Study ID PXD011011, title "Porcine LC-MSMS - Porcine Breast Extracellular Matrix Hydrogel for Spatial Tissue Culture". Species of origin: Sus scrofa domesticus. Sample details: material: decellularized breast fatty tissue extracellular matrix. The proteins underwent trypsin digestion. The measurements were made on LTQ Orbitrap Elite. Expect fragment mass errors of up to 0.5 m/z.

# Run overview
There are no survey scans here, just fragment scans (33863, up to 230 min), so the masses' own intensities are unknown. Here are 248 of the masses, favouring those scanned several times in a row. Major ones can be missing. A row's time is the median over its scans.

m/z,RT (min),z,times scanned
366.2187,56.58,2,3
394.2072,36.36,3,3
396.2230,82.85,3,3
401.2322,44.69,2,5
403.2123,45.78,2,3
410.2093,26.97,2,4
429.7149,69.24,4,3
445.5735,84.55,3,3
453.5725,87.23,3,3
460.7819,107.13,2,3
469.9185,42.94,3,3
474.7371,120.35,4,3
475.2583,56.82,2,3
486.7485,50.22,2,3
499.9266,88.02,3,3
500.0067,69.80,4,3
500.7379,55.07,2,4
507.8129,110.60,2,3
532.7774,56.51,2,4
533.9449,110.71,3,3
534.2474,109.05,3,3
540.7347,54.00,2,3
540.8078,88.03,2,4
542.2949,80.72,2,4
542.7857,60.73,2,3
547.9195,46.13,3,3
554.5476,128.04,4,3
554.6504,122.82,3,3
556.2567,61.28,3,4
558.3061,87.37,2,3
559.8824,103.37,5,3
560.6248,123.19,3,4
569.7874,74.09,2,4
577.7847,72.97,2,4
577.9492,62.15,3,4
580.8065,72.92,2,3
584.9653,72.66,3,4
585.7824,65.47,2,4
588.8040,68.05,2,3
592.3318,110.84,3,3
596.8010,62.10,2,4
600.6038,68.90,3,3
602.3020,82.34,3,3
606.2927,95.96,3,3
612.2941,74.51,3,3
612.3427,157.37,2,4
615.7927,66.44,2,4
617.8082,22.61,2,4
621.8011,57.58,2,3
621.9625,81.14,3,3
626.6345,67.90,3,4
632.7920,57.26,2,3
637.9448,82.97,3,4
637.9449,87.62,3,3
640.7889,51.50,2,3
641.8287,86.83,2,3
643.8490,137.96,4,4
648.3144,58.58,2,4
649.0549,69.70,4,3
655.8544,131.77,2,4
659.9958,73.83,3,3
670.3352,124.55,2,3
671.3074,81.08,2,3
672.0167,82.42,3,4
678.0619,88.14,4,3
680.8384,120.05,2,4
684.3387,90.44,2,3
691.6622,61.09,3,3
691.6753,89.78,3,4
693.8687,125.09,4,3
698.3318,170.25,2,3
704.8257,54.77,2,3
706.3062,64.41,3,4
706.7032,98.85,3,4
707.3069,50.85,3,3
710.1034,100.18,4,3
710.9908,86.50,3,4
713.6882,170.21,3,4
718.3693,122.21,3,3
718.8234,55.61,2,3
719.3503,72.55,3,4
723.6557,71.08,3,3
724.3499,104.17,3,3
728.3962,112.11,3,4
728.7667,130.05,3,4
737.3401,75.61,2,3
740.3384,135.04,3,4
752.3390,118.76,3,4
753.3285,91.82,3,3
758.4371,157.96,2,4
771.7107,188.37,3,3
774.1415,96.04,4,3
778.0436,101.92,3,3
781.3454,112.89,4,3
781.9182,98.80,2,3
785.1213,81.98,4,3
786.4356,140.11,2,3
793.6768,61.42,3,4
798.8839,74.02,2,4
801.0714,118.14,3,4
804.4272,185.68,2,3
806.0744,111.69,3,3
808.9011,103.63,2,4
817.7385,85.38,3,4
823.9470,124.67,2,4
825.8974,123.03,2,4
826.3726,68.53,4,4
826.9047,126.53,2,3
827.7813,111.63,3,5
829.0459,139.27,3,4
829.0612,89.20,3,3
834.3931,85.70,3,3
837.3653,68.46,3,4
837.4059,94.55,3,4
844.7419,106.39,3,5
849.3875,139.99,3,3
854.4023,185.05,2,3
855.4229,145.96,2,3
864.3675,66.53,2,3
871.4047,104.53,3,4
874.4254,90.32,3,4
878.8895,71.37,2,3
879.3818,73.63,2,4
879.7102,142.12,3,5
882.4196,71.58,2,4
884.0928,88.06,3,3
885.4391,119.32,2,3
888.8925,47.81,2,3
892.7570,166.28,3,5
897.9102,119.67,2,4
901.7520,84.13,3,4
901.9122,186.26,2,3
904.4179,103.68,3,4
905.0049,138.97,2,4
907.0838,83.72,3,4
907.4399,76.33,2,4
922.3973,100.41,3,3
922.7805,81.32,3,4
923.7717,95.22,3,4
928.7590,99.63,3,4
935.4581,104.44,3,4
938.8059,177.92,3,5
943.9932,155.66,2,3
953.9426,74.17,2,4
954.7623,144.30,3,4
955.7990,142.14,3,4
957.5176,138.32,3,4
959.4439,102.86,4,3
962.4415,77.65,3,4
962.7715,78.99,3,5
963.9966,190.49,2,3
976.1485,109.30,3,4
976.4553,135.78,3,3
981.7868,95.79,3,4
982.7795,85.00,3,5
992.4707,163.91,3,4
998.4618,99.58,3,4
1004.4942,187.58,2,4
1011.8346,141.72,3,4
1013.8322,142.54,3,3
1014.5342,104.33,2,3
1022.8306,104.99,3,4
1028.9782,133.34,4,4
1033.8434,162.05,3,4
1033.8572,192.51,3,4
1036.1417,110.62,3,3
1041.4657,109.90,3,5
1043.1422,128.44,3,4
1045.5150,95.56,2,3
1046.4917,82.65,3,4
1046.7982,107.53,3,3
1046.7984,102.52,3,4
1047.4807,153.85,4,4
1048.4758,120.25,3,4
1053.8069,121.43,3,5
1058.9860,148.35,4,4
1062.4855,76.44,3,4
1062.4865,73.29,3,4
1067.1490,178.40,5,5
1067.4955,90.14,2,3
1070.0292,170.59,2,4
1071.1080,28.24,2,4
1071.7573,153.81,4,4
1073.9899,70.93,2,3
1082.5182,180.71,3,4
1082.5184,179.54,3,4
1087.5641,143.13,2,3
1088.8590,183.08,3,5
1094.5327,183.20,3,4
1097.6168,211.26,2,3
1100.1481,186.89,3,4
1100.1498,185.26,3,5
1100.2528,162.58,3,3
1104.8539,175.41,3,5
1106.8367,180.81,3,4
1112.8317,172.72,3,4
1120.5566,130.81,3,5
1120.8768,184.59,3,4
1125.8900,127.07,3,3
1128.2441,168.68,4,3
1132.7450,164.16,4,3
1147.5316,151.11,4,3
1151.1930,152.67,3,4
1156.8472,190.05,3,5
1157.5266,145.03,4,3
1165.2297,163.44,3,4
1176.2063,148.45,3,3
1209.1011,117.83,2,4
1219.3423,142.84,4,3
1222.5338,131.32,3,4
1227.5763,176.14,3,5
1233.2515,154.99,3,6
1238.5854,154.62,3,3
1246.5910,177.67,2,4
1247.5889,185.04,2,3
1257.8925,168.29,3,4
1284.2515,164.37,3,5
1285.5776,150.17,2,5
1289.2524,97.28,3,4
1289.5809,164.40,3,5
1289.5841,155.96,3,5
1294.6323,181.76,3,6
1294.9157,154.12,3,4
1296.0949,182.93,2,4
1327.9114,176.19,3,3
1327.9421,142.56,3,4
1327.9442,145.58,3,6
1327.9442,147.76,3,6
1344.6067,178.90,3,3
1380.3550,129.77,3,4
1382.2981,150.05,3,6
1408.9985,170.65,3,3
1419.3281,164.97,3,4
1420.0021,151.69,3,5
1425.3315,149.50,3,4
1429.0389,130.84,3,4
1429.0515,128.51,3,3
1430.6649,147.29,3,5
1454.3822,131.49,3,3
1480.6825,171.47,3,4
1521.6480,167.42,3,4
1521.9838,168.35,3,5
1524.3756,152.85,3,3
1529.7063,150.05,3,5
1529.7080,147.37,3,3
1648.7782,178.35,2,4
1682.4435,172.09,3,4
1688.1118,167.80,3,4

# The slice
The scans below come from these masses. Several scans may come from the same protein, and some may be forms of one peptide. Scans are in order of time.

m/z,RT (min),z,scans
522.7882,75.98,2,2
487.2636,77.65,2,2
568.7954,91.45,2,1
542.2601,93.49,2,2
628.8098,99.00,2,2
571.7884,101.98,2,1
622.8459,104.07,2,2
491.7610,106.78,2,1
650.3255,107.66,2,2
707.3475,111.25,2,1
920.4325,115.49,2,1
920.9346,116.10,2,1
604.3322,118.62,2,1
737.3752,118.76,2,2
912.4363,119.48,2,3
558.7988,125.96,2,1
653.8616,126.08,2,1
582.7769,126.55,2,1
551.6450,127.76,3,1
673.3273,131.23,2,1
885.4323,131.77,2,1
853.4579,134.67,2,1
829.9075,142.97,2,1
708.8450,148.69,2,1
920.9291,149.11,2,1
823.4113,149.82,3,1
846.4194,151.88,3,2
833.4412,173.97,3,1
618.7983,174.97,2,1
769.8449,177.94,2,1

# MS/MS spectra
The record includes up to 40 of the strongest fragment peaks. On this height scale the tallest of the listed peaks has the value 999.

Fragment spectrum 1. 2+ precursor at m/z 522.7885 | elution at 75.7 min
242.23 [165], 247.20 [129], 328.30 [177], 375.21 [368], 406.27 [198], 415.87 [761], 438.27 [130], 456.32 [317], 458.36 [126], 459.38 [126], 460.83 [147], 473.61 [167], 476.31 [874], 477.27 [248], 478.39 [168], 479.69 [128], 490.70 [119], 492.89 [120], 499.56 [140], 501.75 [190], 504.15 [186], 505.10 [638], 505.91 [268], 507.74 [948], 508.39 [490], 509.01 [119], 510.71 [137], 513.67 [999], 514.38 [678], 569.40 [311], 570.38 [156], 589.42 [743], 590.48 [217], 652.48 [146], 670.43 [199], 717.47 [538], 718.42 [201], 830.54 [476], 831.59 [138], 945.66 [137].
Ions assigned:
m/z 513.67: precursor-H2O²⁺
m/z 476.31: y4
m/z 415.87: y7²⁺
m/z 589.42: y5
m/z 717.47: y6
m/z 830.54: y7
m/z 375.21: y3
m/z 456.32: b4
m/z 569.40: b5
m/z 477.27: y4 M+1
m/z 590.48: y5 M+1
m/z 718.42: y6 M+1
m/z 670.43: b6
m/z 328.30: b3
m/z 473.61: y8²⁺
m/z 570.38: b5 M+1
m/z 652.48: b6-H2O
m/z 831.59: y7 M+1
m/z 945.66: y8
m/z 438.27: b4-H2O
Top candidate: VDLQLTNNK
Reliability: confident, 99%

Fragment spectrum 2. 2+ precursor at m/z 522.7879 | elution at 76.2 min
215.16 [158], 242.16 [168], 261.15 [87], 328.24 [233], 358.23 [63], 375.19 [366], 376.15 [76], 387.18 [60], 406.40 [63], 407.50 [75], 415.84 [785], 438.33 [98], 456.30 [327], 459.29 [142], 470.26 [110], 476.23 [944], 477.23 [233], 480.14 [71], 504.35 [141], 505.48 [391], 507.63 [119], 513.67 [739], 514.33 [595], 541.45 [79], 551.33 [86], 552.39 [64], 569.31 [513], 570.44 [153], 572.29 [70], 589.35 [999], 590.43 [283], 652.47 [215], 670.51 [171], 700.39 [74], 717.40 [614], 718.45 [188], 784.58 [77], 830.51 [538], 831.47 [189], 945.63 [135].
Same precursor as scan 1. Shared peaks include that scan's b6, y3, y4, y5, y6, y7, y7²⁺ and y8.
Ions assigned:
m/z 589.35: y5
m/z 476.23: y4
m/z 415.84: y7²⁺
m/z 513.67: precursor-H2O²⁺
m/z 717.40: y6
m/z 830.51: y7
m/z 569.31: b5
m/z 375.19: y3
m/z 456.30: b4
m/z 590.43: y5 M+1
m/z 328.24: b3
m/z 477.23: y4 M+1
m/z 652.47: b6-H2O
m/z 831.47: y7 M+1
m/z 718.45: y6 M+1
m/z 670.51: b6
m/z 215.16: b2
m/z 570.44: b5 M+1
m/z 459.29: y4-NH3
m/z 945.63: y8
m/z 438.33: b4-H2O
m/z 261.15: y2
m/z 551.33: b5-H2O
m/z 541.45: a5
m/z 784.58: b7
m/z 376.15: y3 M+1
m/z 700.39: y6-NH3
m/z 572.29: y5-NH3
m/z 358.23: y3-NH3
Top candidate: VDLQLTNNK
Reliability: confident, 99%

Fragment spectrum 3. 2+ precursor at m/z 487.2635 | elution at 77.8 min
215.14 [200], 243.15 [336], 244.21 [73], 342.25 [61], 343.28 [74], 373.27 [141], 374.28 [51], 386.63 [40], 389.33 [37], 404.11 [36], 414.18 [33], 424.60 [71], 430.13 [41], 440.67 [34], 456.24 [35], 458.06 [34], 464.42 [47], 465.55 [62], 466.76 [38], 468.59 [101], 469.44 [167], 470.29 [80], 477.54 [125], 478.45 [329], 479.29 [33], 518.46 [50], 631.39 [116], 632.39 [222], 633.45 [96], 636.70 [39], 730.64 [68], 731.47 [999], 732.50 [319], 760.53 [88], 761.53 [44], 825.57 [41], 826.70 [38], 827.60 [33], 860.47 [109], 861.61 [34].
Ions assigned:
m/z 731.47: y6
m/z 243.15: b2
m/z 478.45: precursor-H2O²⁺
m/z 732.50: y6 M+1
m/z 632.39: y5
m/z 215.14: a2
m/z 860.47: y7
m/z 633.45: y5 M+1
m/z 342.25: b3
m/z 518.46: y4
m/z 389.33: y3
m/z 456.24: b4
m/z 861.61: y7 M+1
Top candidate: LEVNELEK
Reliability: confident, 99%

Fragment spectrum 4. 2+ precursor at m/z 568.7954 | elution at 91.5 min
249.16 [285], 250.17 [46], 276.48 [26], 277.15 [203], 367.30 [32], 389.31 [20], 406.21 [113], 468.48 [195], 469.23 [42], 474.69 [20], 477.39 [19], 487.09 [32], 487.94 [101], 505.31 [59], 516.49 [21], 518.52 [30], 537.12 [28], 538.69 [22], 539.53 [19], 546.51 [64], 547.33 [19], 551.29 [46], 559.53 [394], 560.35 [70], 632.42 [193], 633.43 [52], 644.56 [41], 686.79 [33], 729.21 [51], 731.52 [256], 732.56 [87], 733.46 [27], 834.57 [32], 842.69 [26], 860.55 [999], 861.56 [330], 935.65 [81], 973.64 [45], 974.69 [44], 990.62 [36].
Relative to scan 3, the neutral mass is about 163.06 Da heavier. Shared peaks include that scan's y3, y4, y5, y6 and y7. Shifted by that mass: scan 3's b2 to 406.21 (b3 here), b3 to 505.31 (b4 here).
Ions assigned:
m/z 860.55: y7
m/z 559.53: precursor-H2O²⁺
m/z 249.16: a2
m/z 731.52: y6
m/z 277.15: b2
m/z 632.42: y5
m/z 406.21: b3
m/z 732.56: y6 M+1
m/z 505.31: b4
m/z 633.43: y5 M+1
m/z 990.62: b8
m/z 518.52: y4
m/z 389.31: y3
m/z 477.39: a4
Top candidate: YLEVNELEK
Reliability: confident, 99%

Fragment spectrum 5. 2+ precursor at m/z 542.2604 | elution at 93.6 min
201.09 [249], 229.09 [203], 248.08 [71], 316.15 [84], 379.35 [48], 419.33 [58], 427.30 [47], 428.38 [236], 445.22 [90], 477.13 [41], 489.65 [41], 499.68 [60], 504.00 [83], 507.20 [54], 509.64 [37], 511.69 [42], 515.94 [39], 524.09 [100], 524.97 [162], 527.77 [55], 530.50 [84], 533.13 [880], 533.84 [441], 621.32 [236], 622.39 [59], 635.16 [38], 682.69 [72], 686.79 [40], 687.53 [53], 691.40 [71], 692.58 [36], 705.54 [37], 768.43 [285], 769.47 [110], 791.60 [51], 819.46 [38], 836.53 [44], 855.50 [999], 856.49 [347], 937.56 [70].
Ions assigned:
m/z 855.50: y7
m/z 533.13: precursor-H2O²⁺
m/z 856.49: y7 M+1
m/z 768.43: y6
m/z 201.09: a2
m/z 621.32: y5
m/z 428.38: y7²⁺
m/z 229.09: b2
m/z 769.47: y6 M+1
m/z 445.22: b4-H2O
m/z 316.15: b3
m/z 248.08: y2
m/z 937.56: b8
m/z 622.39: y5 M+1
m/z 507.20: y4
m/z 379.35: y3
m/z 836.53: b7
m/z 819.46: b7-NH3
Top candidate: DLSFNQMTK
Reliability: confident, 99%

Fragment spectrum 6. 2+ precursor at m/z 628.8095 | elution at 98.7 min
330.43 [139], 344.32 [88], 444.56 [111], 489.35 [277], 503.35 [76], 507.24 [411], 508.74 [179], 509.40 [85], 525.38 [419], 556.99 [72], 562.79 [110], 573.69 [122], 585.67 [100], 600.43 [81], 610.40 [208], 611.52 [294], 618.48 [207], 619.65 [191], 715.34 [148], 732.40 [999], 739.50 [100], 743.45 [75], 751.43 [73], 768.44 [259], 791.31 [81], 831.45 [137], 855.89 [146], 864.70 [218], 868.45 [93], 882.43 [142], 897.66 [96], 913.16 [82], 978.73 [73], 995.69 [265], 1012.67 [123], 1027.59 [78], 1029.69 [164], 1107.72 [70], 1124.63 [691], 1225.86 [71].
Ions assigned:
m/z 732.40: y6
m/z 1124.63: b10
m/z 525.38: b5
m/z 489.35: y4
m/z 995.69: b9
m/z 768.44: b7
m/z 618.48: y5
m/z 1029.69: y9
m/z 715.34: y6-NH3
m/z 882.43: b8
m/z 831.45: y7
m/z 600.43: y5-H2O
m/z 751.43: b7-NH3
m/z 978.73: b9-NH3
m/z 1107.72: b10-NH3
Top candidate: NIPTVNENLEN
Reliability: confident, 99%

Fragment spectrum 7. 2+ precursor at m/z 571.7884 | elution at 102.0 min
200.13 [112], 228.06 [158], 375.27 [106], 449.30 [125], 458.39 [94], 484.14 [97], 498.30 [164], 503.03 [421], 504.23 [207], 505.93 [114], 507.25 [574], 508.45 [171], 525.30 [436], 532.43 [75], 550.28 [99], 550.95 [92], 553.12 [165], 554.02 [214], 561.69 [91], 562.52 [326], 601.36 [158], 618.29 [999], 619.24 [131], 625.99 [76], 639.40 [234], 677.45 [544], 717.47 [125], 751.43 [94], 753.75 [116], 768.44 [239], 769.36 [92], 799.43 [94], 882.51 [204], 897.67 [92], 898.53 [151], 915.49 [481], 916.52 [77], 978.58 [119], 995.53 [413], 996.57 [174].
Against scan 6, this peptide measures about 114.04 Da lighter. The peaks in common include that scan's b5, b7, b8 and b9. Shifted by that mass: that scan's y4 to 375.27 (y3 here), y5 to 504.23 (y4 here), y6 to 618.29 (y5 here), y7 to 717.47 (y6 here), y9 to 915.49 (y8 here).
Ions assigned:
m/z 618.29: y5
m/z 507.25: b5-H2O
m/z 915.49: y8
m/z 525.30: b5
m/z 995.53: b9
m/z 562.52: precursor-H2O²⁺
m/z 768.44: b7
m/z 639.40: b6
m/z 504.23: y4
m/z 882.51: b8
m/z 996.57: b9 M+1
m/z 508.45: b5-H2O M+1
m/z 228.06: b2
m/z 619.24: y5 M+1
m/z 717.47: y6
m/z 978.58: b9-NH3
m/z 200.13: a2
m/z 375.27: y3
m/z 751.43: b7-NH3
m/z 769.36: b7 M+1
m/z 916.52: y8 M+1
Top candidate: NIPTVNENLE
Reliability: confident, 99%

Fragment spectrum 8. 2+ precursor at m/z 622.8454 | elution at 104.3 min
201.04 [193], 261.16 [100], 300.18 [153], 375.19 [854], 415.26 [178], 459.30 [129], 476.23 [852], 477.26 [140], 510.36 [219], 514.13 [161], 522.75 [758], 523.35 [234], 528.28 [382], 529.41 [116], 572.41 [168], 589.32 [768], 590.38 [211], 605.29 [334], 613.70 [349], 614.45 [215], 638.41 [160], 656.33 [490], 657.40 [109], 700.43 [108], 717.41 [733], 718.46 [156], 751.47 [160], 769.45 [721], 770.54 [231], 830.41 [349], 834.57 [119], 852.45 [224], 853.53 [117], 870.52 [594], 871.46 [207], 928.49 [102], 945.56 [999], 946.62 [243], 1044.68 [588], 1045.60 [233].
Compared with scan 1, this peptide measures about 200.11 Da heavier. Recurring here: that scan's y3, y4, y5, y6, y7 and y8. Moved by the same mass: that scan's b3 to 528.28 (b5 here), b4 to 656.33 (b6 here), b5 to 769.45 (b7 here), b6 to 870.52 (b8 here).
Ions assigned:
m/z 945.56: y8
m/z 375.19: y3
m/z 476.23: y4
m/z 589.32: y5
m/z 522.75: y9²⁺
m/z 717.41: y6
m/z 769.45: b7
m/z 870.52: b8
m/z 1044.68: y9
m/z 656.33: b6
m/z 528.28: b5
m/z 613.70: precursor-H2O²⁺
m/z 830.41: y7
m/z 946.62: y8 M+1
m/z 1045.60: y9 M+1
m/z 770.54: b7 M+1
m/z 852.45: b8-H2O
m/z 510.36: b5-H2O
m/z 590.38: y5 M+1
m/z 871.46: b8 M+1
m/z 201.04: b2
m/z 415.26: b4
m/z 751.47: b7-H2O
m/z 638.41: b6-H2O
m/z 718.46: y6 M+1
m/z 300.18: b3
m/z 477.26: y4 M+1
m/z 459.30: y4-NH3
m/z 853.53: b8-H2O M+1
m/z 529.41: b5 M+1
m/z 657.40: b6 M+1
m/z 700.43: y6-NH3
m/z 928.49: y8-NH3
m/z 261.16: y2
Top candidate: SLVDLQLTNNK
Reliability: confident, 99%

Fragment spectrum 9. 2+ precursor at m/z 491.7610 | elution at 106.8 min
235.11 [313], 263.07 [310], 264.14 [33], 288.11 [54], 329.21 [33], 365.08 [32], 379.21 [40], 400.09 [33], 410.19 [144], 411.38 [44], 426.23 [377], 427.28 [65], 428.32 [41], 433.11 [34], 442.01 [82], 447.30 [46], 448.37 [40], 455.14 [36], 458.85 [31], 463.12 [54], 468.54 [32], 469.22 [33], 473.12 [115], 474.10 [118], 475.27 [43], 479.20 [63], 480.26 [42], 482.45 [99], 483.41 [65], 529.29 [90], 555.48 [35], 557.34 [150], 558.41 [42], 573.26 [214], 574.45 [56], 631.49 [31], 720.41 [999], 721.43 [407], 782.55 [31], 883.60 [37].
Ions assigned:
m/z 720.41: y6
m/z 721.43: y6 M+1
m/z 426.23: y4
m/z 235.11: a2
m/z 263.07: b2
m/z 573.26: y5
m/z 557.34: b4
m/z 410.19: b3
m/z 482.45: precursor-H2O²⁺
m/z 529.29: a4
m/z 427.28: y4 M+1
m/z 574.45: y5 M+1
m/z 411.38: b3 M+1
m/z 558.41: b4 M+1
m/z 329.21: y3
Top candidate: VYFFPGPR
Reliability: confident, 99%

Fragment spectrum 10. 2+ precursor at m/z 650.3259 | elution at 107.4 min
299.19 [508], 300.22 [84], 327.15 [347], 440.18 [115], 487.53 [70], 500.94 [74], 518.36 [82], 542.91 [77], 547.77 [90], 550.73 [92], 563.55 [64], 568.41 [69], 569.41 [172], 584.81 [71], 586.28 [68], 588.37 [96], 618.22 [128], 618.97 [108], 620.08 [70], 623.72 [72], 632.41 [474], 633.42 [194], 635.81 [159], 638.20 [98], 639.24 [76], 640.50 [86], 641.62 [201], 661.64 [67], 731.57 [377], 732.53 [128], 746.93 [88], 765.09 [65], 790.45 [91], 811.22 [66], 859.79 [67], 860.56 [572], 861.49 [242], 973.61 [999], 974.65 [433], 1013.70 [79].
Against scan 4, the neutral mass is about 163.06 Da heavier. Recurring here: that scan's y4, y5, y6 and y7. Moved by the same mass: that scan's b2 to 440.18 (b3 here), b3 to 569.41 (b4 here).
Ions assigned:
m/z 973.61: y8
m/z 860.56: y7
m/z 299.19: a2
m/z 632.41: y5
m/z 974.65: y8 M+1
m/z 731.57: y6
m/z 327.15: b2
m/z 861.49: y7 M+1
m/z 641.62: precursor-H2O²⁺
m/z 633.42: y5 M+1
m/z 569.41: b4
m/z 732.53: y6 M+1
m/z 440.18: b3
m/z 640.50: a5
m/z 518.36: y4
m/z 487.53: y8²⁺
Top candidate: YYLEVNELEK
Reliability: confident, 99%

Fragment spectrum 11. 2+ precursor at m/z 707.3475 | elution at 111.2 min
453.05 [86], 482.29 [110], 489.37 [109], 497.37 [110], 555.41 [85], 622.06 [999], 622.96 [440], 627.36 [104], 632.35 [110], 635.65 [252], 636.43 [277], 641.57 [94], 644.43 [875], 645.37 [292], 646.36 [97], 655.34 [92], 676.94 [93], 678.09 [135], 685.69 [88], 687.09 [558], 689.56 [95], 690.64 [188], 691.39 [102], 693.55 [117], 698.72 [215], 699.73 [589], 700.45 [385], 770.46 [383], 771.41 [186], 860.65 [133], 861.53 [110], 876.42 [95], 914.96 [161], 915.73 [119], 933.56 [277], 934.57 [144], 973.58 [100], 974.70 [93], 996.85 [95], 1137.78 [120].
Compared with scan 10, this peptide measures about 114.04 Da heavier. Recurring here: that scan's y5, y7 and y8.
Ions assigned:
m/z 860.65: y7
m/z 632.35: y5
m/z 973.58: y8
Top candidate: NYYLEVNELEK
Reliability: possible, 50%

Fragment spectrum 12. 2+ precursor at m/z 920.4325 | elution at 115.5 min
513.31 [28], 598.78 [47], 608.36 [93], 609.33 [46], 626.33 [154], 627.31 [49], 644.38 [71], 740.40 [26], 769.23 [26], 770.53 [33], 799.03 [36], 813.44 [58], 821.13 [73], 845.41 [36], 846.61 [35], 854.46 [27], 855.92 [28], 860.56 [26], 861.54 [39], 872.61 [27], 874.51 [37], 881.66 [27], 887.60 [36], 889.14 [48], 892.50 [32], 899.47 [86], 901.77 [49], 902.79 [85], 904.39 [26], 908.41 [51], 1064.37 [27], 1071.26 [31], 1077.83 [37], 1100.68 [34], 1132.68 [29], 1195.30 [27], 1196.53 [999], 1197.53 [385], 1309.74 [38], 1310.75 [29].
Ions assigned:
m/z 1196.53: y9
m/z 1197.53: y9 M+1
m/z 626.33: b6-H2O
m/z 644.38: b6
m/z 813.44: y13²⁺
m/z 1309.74: y10
m/z 887.60: y6
m/z 1100.68: b10
m/z 1310.75: y10 M+1
m/z 513.31: b5-H2O
m/z 740.40: y5
Top candidate: ITQTSLPPDM[Oxidation]YEC[Carbamidomethyl]LR
Reliability: probable, 90%

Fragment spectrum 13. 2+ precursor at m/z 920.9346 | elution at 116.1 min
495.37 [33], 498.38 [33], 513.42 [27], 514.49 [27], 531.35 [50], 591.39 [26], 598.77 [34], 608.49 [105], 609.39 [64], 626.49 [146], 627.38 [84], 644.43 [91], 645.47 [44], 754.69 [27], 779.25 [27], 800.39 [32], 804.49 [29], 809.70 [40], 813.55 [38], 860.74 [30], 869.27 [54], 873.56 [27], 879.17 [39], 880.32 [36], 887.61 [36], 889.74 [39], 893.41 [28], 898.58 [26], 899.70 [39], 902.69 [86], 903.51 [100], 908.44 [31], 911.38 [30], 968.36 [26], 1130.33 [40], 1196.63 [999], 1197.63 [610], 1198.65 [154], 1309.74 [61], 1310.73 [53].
Ions assigned:
m/z 1196.63: y9
m/z 1197.63: y9 M+1
m/z 626.49: b6-H2O
m/z 644.43: b6
m/z 1309.74: y10
m/z 1310.73: y10 M+1
m/z 531.35: b5
m/z 645.47: b6 M+1
m/z 813.55: y13²⁺
m/z 887.61: y6
m/z 513.42: b5-H2O
Top candidate: ITQTSLPPDM[Oxidation]YEC[Carbamidomethyl]LR at M+1
Reliability: likely, 65%
Next best: ITQTSLP[Oxidation]PDMYEC[Carbamidomethyl]LR at M+1 [unlikely, 5%]
These differ only in where the modification sits.

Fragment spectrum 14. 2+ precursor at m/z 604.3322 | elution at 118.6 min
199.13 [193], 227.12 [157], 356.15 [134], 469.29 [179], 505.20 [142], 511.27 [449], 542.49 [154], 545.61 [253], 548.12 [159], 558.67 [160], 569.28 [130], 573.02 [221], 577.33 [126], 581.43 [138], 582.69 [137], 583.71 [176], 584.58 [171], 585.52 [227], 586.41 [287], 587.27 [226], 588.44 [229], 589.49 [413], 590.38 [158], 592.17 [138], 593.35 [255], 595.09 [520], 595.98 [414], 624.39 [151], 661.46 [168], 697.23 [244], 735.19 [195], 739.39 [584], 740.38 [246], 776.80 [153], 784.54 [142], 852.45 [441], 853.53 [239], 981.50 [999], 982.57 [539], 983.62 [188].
Ions assigned:
m/z 981.50: y8
m/z 739.39: y6
m/z 982.57: y8 M+1
m/z 595.09: precursor-H2O²⁺
m/z 511.27: y4
m/z 852.45: y7
m/z 740.38: y6 M+1
m/z 853.53: y7 M+1
m/z 199.13: a2
m/z 469.29: b4
m/z 227.12: b2
m/z 624.39: y5
m/z 784.54: b7
m/z 356.15: b3
Top candidate: LLELDLSYNK
Reliability: confident, 99%

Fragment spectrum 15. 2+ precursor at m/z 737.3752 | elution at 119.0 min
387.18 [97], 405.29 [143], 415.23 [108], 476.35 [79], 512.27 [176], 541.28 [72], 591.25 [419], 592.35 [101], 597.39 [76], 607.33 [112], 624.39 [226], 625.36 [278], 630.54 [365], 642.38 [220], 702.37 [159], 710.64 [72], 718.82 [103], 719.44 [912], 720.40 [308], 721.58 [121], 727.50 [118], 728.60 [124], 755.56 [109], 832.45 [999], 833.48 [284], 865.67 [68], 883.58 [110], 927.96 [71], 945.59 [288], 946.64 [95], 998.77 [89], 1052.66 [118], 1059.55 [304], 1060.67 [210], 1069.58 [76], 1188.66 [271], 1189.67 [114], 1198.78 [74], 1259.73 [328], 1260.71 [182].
Ions assigned:
m/z 832.45: y7
m/z 719.44: y6
m/z 591.25: y5
m/z 630.54: y11²⁺
m/z 1259.73: y11
m/z 720.40: y6 M+1
m/z 1059.55: y9
m/z 945.59: y8
m/z 833.48: y7 M+1
m/z 625.36: b6-NH3
m/z 1188.66: y10
m/z 624.39: b6-H2O
m/z 642.38: b6
m/z 1060.67: y9 M+1
m/z 1260.71: y11 M+1
m/z 512.27: b5-NH3
m/z 702.37: y6-NH3
m/z 405.29: y3
m/z 728.60: precursor-H2O²⁺
m/z 1052.66: b10-NH3
m/z 727.50: a7
m/z 1189.67: y10 M+1
m/z 883.58: b8
m/z 755.56: b7
m/z 415.23: b4
m/z 592.35: y5 M+1
m/z 387.18: y3-H2O or a4
m/z 946.64: y8 M+1
m/z 476.35: y4
m/z 1069.58: b10
m/z 1198.78: b11
m/z 865.67: b8-H2O
Top candidate: TLAENLIQDAEEK
Reliability: confident, 99%

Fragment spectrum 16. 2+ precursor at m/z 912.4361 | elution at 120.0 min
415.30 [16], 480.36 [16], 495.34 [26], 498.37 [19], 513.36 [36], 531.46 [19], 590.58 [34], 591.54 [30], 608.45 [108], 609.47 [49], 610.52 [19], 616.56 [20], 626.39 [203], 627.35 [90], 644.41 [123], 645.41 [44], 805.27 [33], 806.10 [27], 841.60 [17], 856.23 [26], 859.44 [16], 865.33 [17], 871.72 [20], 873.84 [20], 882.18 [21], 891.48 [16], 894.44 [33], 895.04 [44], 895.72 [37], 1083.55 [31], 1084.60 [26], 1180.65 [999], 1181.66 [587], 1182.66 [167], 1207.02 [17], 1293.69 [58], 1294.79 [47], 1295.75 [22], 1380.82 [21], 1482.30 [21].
Compared with scan 12, the neutral mass is about 15.99 Da lighter. The peaks in common include scan 12's b6. Shifted by that mass: that scan's b10 to 1084.60, y9 to 1180.65, y10 to 1293.69.
Ions assigned:
m/z 1180.65: y9
m/z 1181.66: y9 M+1
m/z 626.39: b6-H2O
m/z 644.41: b6
m/z 1293.69: y10
m/z 1294.79: y10 M+1
m/z 645.41: b6 M+1
m/z 513.36: b5-H2O
m/z 1083.55: y8
m/z 1084.60: b10
m/z 856.23: y14²⁺
m/z 1380.82: y11
Top candidate: ITQTSLPPDMYEC[Carbamidomethyl]LR
Reliability: confident, 99%

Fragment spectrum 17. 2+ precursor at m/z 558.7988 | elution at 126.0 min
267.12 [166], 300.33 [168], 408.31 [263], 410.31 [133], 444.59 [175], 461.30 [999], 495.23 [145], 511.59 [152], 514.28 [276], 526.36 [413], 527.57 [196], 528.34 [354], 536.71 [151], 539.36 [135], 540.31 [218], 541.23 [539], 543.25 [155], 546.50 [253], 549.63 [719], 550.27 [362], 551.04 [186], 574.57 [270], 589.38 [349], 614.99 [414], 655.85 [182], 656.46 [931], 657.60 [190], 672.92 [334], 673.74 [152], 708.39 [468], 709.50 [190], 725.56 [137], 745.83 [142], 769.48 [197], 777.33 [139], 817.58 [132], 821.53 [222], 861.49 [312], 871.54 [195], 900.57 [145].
Ions assigned: none made
Top candidate: no peptide assigned

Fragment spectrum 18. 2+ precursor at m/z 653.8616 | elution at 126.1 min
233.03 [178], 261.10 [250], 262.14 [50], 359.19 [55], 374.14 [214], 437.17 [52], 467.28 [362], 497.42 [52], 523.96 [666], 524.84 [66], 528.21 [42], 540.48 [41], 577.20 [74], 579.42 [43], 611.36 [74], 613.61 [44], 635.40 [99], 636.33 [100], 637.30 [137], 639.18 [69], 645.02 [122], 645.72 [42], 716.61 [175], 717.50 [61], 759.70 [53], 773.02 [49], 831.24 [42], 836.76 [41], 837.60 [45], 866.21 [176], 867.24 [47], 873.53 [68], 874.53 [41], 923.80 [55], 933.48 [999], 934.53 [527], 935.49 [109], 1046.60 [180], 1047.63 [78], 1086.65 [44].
Ions assigned:
m/z 933.48: y9
m/z 523.96: y10²⁺
m/z 934.53: y9 M+1
m/z 467.28: y9²⁺
m/z 261.10: b2
m/z 374.14: b3
m/z 1046.60: y10
m/z 233.03: a2
m/z 645.02: precursor-H2O²⁺
m/z 1047.63: y10 M+1
m/z 577.20: y5
m/z 359.19: y3
m/z 540.48: b5-H2O
Top candidate: FILPSTAFASPR
Reliability: probable, 90%

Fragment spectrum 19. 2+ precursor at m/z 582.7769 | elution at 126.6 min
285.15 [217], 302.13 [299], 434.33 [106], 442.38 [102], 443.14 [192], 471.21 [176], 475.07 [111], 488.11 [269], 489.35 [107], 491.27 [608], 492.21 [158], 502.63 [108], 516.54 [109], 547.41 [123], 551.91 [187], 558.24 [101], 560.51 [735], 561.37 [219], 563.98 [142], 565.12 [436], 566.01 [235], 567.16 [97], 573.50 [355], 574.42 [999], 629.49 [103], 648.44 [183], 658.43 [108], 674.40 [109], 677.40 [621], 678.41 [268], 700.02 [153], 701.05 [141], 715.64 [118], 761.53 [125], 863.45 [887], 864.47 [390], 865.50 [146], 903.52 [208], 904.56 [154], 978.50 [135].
Ions assigned:
m/z 863.45: y7
m/z 677.40: y6
m/z 491.27: y5
m/z 864.47: y7 M+1
m/z 573.50: precursor-H2O²⁺
m/z 302.13: b2
m/z 488.11: b3
m/z 678.41: y6 M+1
m/z 492.21: y5 M+1
m/z 978.50: y8
m/z 674.40: b4
m/z 434.33: y4
Top candidate: WDWWGSTVK
Reliability: confident, 99%

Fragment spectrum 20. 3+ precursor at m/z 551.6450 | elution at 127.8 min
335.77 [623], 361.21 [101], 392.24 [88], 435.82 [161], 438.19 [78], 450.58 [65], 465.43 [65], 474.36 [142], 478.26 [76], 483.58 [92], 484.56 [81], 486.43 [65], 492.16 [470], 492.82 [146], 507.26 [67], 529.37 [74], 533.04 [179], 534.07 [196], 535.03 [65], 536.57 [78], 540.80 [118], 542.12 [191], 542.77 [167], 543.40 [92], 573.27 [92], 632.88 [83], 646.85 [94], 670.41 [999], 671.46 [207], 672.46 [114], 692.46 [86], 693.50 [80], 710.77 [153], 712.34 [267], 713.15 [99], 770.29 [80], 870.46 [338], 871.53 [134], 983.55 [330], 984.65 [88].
Ions assigned:
m/z 670.41: y6
m/z 335.77: y6²⁺
m/z 492.16: b9²⁺
m/z 870.46: b8
m/z 983.55: b9
m/z 671.46: y6 M+1
m/z 435.82: b8²⁺
m/z 474.36: y4
m/z 871.53: b8 M+1
m/z 540.80: b10²⁺
m/z 361.21: y3
m/z 646.85: b12²⁺
m/z 573.27: y5
m/z 392.24: y7²⁺
m/z 984.65: b9 M+1
Top candidate: KEELIADALPVLADR
Reliability: probable, 90%

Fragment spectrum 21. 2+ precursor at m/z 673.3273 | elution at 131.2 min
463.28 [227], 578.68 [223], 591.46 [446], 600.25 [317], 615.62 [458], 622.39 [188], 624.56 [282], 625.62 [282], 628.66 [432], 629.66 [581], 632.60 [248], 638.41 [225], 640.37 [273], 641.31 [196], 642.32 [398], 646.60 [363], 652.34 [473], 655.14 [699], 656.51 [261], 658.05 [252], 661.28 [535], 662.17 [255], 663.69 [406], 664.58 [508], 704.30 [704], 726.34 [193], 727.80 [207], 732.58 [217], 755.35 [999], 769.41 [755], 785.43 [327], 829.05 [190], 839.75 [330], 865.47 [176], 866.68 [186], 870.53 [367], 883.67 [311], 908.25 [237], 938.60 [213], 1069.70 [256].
Against scan 15, this peptide measures about 128.10 Da lighter. The peaks in common include that scan's b6, b7, b8 and b10. Moved by the same mass: that scan's y5 to 463.28 (y4 here), y6 to 591.46 (y5 here), y7 to 704.30 (y6 here).
Ions assigned:
m/z 755.35: b7
m/z 704.30: y6
m/z 664.58: precursor-H2O²⁺
m/z 591.46: y5
m/z 642.32: b6
m/z 883.67: b8
m/z 1069.70: b10
m/z 463.28: y4
m/z 865.47: b8-H2O
Top candidate: TLAENLIQDAEE
Reliability: likely, 75%

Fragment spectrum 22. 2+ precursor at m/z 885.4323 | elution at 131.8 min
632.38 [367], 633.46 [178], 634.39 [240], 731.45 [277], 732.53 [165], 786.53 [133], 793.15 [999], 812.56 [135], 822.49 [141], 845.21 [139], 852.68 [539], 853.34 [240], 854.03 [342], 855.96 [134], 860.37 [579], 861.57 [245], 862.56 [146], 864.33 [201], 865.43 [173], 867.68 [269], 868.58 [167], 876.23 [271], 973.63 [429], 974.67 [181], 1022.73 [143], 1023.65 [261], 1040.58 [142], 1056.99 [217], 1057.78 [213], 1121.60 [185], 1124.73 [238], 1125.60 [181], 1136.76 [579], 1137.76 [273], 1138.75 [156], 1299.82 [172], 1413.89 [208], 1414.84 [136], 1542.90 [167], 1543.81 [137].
Against scan 10, this peptide measures about 470.21 Da heavier. Recurring here: scan 10's y5, y6, y7 and y8.
Ions assigned:
m/z 1136.76: y9
m/z 860.37: y7
m/z 973.63: y8
m/z 632.38: y5
m/z 731.45: y6
m/z 1137.76: y9 M+1
m/z 634.39: b5
m/z 1413.89: y11
m/z 1121.60: b9-NH3
m/z 974.67: y8 M+1
m/z 633.46: y5 M+1
m/z 1299.82: y10
m/z 1542.90: y12
m/z 732.53: y6 M+1
m/z 1543.81: y12 M+1
m/z 1414.84: y11 M+1
Top candidate: NLENYYLEVNELEK
Reliability: confident, 99%

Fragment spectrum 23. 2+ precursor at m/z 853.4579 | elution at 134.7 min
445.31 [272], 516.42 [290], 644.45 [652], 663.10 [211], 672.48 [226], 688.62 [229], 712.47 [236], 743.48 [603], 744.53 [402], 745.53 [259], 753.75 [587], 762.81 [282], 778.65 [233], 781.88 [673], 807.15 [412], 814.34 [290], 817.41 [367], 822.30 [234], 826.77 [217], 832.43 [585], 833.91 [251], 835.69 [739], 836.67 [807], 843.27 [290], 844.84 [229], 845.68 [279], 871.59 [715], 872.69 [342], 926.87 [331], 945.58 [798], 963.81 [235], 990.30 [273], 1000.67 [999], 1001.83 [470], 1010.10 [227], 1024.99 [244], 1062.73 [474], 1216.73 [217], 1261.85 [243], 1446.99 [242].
Ions assigned:
m/z 1000.67: y10
m/z 945.58: b9-H2O
m/z 835.69: b7
m/z 871.59: y9
m/z 644.45: y6
m/z 743.48: y7
m/z 753.75: y14²⁺
m/z 1062.73: b10
m/z 1001.83: y10 M+1
m/z 817.41: b7-H2O
m/z 872.69: y9 M+1
m/z 516.42: y5
m/z 445.31: y4
m/z 1261.85: b12
m/z 844.84: precursor-H2O²⁺
m/z 663.10: y13-H2O²⁺
Top candidate: SIYQTLEGAVQAGQLK
Reliability: confident, 99%

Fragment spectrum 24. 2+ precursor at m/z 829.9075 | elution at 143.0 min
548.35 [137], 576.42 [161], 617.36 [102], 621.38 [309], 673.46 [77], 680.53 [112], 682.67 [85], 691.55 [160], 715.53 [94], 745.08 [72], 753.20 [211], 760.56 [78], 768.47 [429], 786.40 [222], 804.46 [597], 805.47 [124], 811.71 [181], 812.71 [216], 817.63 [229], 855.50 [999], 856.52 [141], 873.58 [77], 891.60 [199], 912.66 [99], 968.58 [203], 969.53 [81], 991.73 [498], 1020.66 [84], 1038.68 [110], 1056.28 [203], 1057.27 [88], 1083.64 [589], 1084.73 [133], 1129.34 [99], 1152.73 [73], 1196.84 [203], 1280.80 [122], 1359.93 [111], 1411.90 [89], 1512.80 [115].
Compared with scan 5, this peptide measures about 575.29 Da heavier. Shared peaks include that scan's y5, y6 and y7. Shifted by that mass: that scan's b2 to 804.46 (b7 here), b3 to 891.60 (b8 here), b7 to 1411.90 (b12 here), b8 to 1512.80 (b13 here).
Ions assigned:
m/z 855.50: y7
m/z 804.46: b7
m/z 1083.64: y9
m/z 768.47: y6
m/z 621.38: y5
m/z 1196.84: y10
m/z 968.58: y8
m/z 891.60: b8
m/z 576.42: b5
m/z 691.55: b6
m/z 856.52: y7 M+1
m/z 548.35: a5
m/z 1084.73: y9 M+1
m/z 805.47: b7 M+1
m/z 1280.80: b11
m/z 1512.80: b13
m/z 680.53: y11²⁺
m/z 1038.68: b9
m/z 1411.90: b12
m/z 1020.66: b9-H2O
m/z 969.53: y8 M+1
m/z 873.58: b8-H2O
m/z 673.46: b6-H2O
m/z 1152.73: b10
m/z 745.08: y12²⁺
Top candidate: GLEYLDLSFNQMTK
Reliability: confident, 99%

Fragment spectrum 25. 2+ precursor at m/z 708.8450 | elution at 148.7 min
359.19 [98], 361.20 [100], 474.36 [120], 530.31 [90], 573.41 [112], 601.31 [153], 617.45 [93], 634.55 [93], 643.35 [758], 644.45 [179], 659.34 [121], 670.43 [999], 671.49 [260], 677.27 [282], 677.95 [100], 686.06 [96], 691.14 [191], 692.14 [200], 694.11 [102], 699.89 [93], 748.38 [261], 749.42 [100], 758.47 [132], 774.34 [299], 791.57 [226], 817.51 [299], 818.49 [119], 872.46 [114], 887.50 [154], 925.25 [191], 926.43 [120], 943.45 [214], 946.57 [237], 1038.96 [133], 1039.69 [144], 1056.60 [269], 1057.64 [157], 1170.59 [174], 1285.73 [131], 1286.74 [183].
Ions assigned:
m/z 643.35: b6
m/z 774.34: y7
m/z 1056.60: b10
m/z 943.45: b9
m/z 644.45: b6 M+1
m/z 1170.59: b11
m/z 1057.64: b10 M+1
m/z 887.50: y8
m/z 758.47: b7
m/z 1285.73: b12
m/z 659.34: y6
m/z 474.36: y4
m/z 872.46: b8
m/z 361.20: y3
m/z 699.89: precursor-H2O²⁺
m/z 530.31: b5
Top candidate: AISEELDNALNDI
Reliability: confident, 99%

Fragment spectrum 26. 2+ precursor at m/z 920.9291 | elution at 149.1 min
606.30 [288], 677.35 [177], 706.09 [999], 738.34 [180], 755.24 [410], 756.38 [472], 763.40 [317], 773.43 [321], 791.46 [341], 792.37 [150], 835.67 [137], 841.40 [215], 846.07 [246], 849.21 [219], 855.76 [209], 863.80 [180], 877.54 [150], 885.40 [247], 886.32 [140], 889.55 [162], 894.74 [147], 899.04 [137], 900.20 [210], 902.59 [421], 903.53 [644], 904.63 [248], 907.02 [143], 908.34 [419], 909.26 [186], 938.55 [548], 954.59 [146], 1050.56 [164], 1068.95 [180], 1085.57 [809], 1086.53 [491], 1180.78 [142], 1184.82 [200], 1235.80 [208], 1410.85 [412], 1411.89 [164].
Ions assigned:
m/z 706.09: y12²⁺
m/z 1085.57: y9
m/z 903.53: b8
m/z 938.55: y8
m/z 1086.53: y9 M+1
m/z 756.38: b7
m/z 1410.85: y12
m/z 791.46: y7
m/z 773.43: y7-H2O
m/z 763.40: y13²⁺
m/z 606.30: y5
m/z 904.63: b8 M+1
m/z 885.40: b8-H2O
m/z 1184.82: y10
m/z 863.80: y15²⁺
m/z 738.34: b7-H2O
m/z 677.35: y6
m/z 1050.56: b9
m/z 1411.89: y12 M+1
m/z 792.37: y7 M+1
m/z 886.32: b8-H2O M+1
Top candidate: DTVDPEVFFNATGC[Carbamidomethyl]LR
Reliability: confident, 99%

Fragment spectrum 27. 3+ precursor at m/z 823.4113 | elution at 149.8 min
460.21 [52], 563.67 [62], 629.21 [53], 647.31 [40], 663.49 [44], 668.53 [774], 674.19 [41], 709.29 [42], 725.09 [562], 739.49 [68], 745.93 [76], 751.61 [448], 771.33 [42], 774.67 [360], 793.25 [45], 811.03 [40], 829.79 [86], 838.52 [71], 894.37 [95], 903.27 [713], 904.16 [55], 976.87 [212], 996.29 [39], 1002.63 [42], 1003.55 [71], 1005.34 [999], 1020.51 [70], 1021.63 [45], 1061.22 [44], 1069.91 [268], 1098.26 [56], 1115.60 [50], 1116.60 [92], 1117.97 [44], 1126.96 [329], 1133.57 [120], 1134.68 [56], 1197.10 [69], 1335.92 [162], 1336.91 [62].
Ions assigned:
m/z 1005.34: y18²⁺
m/z 668.53: y12²⁺
m/z 903.27: y16²⁺
m/z 725.09: y13²⁺
m/z 751.61: y20³⁺
m/z 774.67: y14²⁺
m/z 1126.96: y20²⁺
m/z 1069.91: y19²⁺
m/z 976.87: y17²⁺
m/z 1335.92: y12
m/z 1133.57: b10
m/z 894.37: y16-H2O²⁺ or y16-NH3²⁺
m/z 1116.60: b10-NH3
m/z 829.79: y15-H2O²⁺
m/z 838.52: y15²⁺
m/z 1003.55: b9-NH3
m/z 1020.51: b9
m/z 1336.91: y12 M+1
m/z 1134.68: b10 M+1
m/z 460.21: b4
m/z 1115.60: b10-H2O
m/z 663.49: b12-H2O²⁺
m/z 1002.63: b9-H2O
m/z 647.31: b6-NH3
Top candidate: SENEGFEQVIPINAGDLFVHPR
Reliability: probable, 90%

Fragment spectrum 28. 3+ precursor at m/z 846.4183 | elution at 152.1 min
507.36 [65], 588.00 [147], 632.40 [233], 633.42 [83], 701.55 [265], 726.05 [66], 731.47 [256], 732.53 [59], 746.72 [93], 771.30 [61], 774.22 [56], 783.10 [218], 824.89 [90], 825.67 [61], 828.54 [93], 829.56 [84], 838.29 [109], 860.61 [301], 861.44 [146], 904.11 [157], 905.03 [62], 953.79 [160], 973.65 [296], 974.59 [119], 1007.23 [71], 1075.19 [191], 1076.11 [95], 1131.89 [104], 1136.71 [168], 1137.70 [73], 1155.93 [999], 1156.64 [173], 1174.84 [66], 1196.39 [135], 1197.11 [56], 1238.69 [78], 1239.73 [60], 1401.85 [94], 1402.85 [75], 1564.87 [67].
Against scan 22, the neutral mass is about 767.38 Da heavier. Shared peaks include scan 22's y5, y6, y7, y8 and y9. Moved by the same mass: that scan's b5 to 1401.85 (b12 here).
Ions assigned:
m/z 1155.93: y19²⁺
m/z 860.61: y7
m/z 973.65: y8
m/z 701.55: b12²⁺
m/z 731.47: y6
m/z 632.40: y5
m/z 783.10: b13²⁺
m/z 1075.19: b18²⁺
m/z 1136.71: y9
m/z 953.79: b16²⁺
m/z 904.11: b15²⁺
m/z 861.44: y7 M+1
m/z 1196.39: b20²⁺
m/z 974.59: y8 M+1
m/z 1131.89: b19²⁺
m/z 1401.85: b12
m/z 828.54: y13²⁺
m/z 633.42: y5 M+1
m/z 1238.69: b11
m/z 1402.85: b12 M+1
m/z 1137.70: y9 M+1
m/z 1007.23: y16²⁺
m/z 1564.87: b13
m/z 507.36: b5-H2O
m/z 1239.73: b11 M+1
m/z 732.53: y6 M+1
m/z 774.22: b13-H2O²⁺
Top candidate: NIPTVNENLENYYLEVNELEK
Reliability: probable, 90%

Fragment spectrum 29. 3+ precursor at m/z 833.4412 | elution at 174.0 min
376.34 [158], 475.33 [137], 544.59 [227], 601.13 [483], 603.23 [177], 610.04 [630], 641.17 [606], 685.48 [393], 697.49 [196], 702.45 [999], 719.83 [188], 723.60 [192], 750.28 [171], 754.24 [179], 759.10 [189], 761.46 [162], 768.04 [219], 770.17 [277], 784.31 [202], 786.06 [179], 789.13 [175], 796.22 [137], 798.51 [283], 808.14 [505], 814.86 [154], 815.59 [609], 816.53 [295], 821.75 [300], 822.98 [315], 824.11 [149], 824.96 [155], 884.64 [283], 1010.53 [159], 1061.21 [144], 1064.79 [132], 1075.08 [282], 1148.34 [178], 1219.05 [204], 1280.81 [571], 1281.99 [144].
Ions assigned: none made
Top candidate: no peptide assigned

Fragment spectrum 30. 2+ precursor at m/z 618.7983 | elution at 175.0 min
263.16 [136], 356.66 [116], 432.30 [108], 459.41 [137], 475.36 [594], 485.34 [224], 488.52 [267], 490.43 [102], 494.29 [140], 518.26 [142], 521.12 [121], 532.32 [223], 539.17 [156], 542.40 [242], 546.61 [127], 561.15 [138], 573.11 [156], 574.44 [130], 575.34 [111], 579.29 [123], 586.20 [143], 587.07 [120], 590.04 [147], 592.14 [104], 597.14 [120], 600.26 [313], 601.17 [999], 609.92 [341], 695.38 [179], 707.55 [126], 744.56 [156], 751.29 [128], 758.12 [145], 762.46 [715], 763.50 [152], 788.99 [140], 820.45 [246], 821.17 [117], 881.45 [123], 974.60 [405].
Ions assigned:
m/z 762.46: b6
m/z 475.36: y4
m/z 974.60: b8
m/z 609.92: precursor-H2O²⁺
m/z 542.40: b4
m/z 695.38: y6
m/z 763.50: b6 M+1
m/z 263.16: y2
m/z 881.45: y7
Top candidate: ELLWGYPDPF
Reliability: possible, 50%

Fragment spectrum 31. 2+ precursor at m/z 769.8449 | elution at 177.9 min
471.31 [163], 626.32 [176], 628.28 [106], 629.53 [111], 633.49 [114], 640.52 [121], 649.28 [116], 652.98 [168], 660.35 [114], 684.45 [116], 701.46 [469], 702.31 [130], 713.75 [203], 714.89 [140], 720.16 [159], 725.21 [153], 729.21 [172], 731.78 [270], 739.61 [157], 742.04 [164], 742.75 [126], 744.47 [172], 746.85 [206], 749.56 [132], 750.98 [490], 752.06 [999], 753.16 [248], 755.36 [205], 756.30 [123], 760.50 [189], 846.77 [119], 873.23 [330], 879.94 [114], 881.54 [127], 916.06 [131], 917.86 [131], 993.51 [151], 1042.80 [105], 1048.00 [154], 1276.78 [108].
Ions assigned: none made
Top candidate: no confident match

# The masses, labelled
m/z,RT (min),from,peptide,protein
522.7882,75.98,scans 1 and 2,VDLQLTNNK,LUM
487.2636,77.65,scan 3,LEVNELEK,LUM
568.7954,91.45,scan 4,YLEVNELEK,LUM
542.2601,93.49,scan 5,DLSFNQMTK,LUM
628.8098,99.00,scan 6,NIPTVNENLEN,LUM
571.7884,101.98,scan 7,NIPTVNENLE,LUM
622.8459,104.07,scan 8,SLVDLQLTNNK,LUM
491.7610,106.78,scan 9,VYFFPGPR,Olfactomedin-like domain-containing protein (A0A8D2CAA0)
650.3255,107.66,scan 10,YYLEVNELEK,LUM
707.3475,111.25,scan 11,NYYLEVNELEK (uncertain),"LUM, if the peptide is right"
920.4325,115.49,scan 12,ITQTSLPPDM[Oxidation]YEC[Carbamidomethyl]LR,LUM
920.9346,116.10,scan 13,ITQTSLPPDM[Oxidation]YEC[Carbamidomethyl]LR at M+1 (uncertain),"LUM, if the peptide is right"
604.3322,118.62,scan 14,LLELDLSYNK,LUM
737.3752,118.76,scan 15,TLAENLIQDAEEK,Olfactomedin-like domain-containing protein (A0A8D2CAA0)
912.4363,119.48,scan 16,ITQTSLPPDMYEC[Carbamidomethyl]LR,LUM
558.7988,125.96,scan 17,unknown,-
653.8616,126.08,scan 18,FILPSTAFASPR,CD36
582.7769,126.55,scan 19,WDWWGSTVK,Proproteinase E (A0A4X1W0T0)
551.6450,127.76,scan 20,KEELIADALPVLADR,PKP1
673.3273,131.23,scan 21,TLAENLIQDAEE (uncertain),"Olfactomedin-like domain-containing protein (A0A8D2CAA0), if the peptide is right"
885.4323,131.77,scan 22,NLENYYLEVNELEK,LUM
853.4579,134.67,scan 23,SIYQTLEGAVQAGQLK,Plectin (A0A8D0NHE9)
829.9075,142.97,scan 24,GLEYLDLSFNQMTK,LUM
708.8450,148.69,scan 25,AISEELDNALNDI,TPM2
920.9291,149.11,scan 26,DTVDPEVFFNATGC[Carbamidomethyl]LR,PKP1
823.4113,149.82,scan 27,SENEGFEQVIPINAGDLFVHPR,Proproteinase E (A0A4X1W0T0)
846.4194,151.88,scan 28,NIPTVNENLENYYLEVNELEK,LUM
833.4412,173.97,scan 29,unknown,-
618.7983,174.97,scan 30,ELLWGYPDPF (only a guess),"CD36, if the peptide is right"
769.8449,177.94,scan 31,unknown,-

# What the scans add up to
- Scans 1, 2, 3, 4, 5, 6, 7, 8, 10, 12, 14, 16, 22, 24 and 28: 13 peptides of Lumican (LUM, A0A8D1H059). These scans cover residues 150-160, 197-210, 268-277, 280-300 and 328-342 of its 350 residues. Scans 11 and 13 may belong here too.
- Scans 9 and 15: 2 peptides of Olfactomedin-like domain-containing protein (A0A8D2CAA0). These scans cover residues 118-130 and 175-182 of its 402 residues. Scan 21 may belong here too.
- Scans 19 and 27: 2 peptides of Proproteinase E (LOC110261434, A0A4X1W0T0). These scans cover residues 91-112 and 191-199 of its 270 residues.
- Scans 20 and 26: 2 peptides of Plakophilin-1 (PKP1, A0A8D0MVV2). These scans cover residues 365-379 and 397-412 of its 743 residues.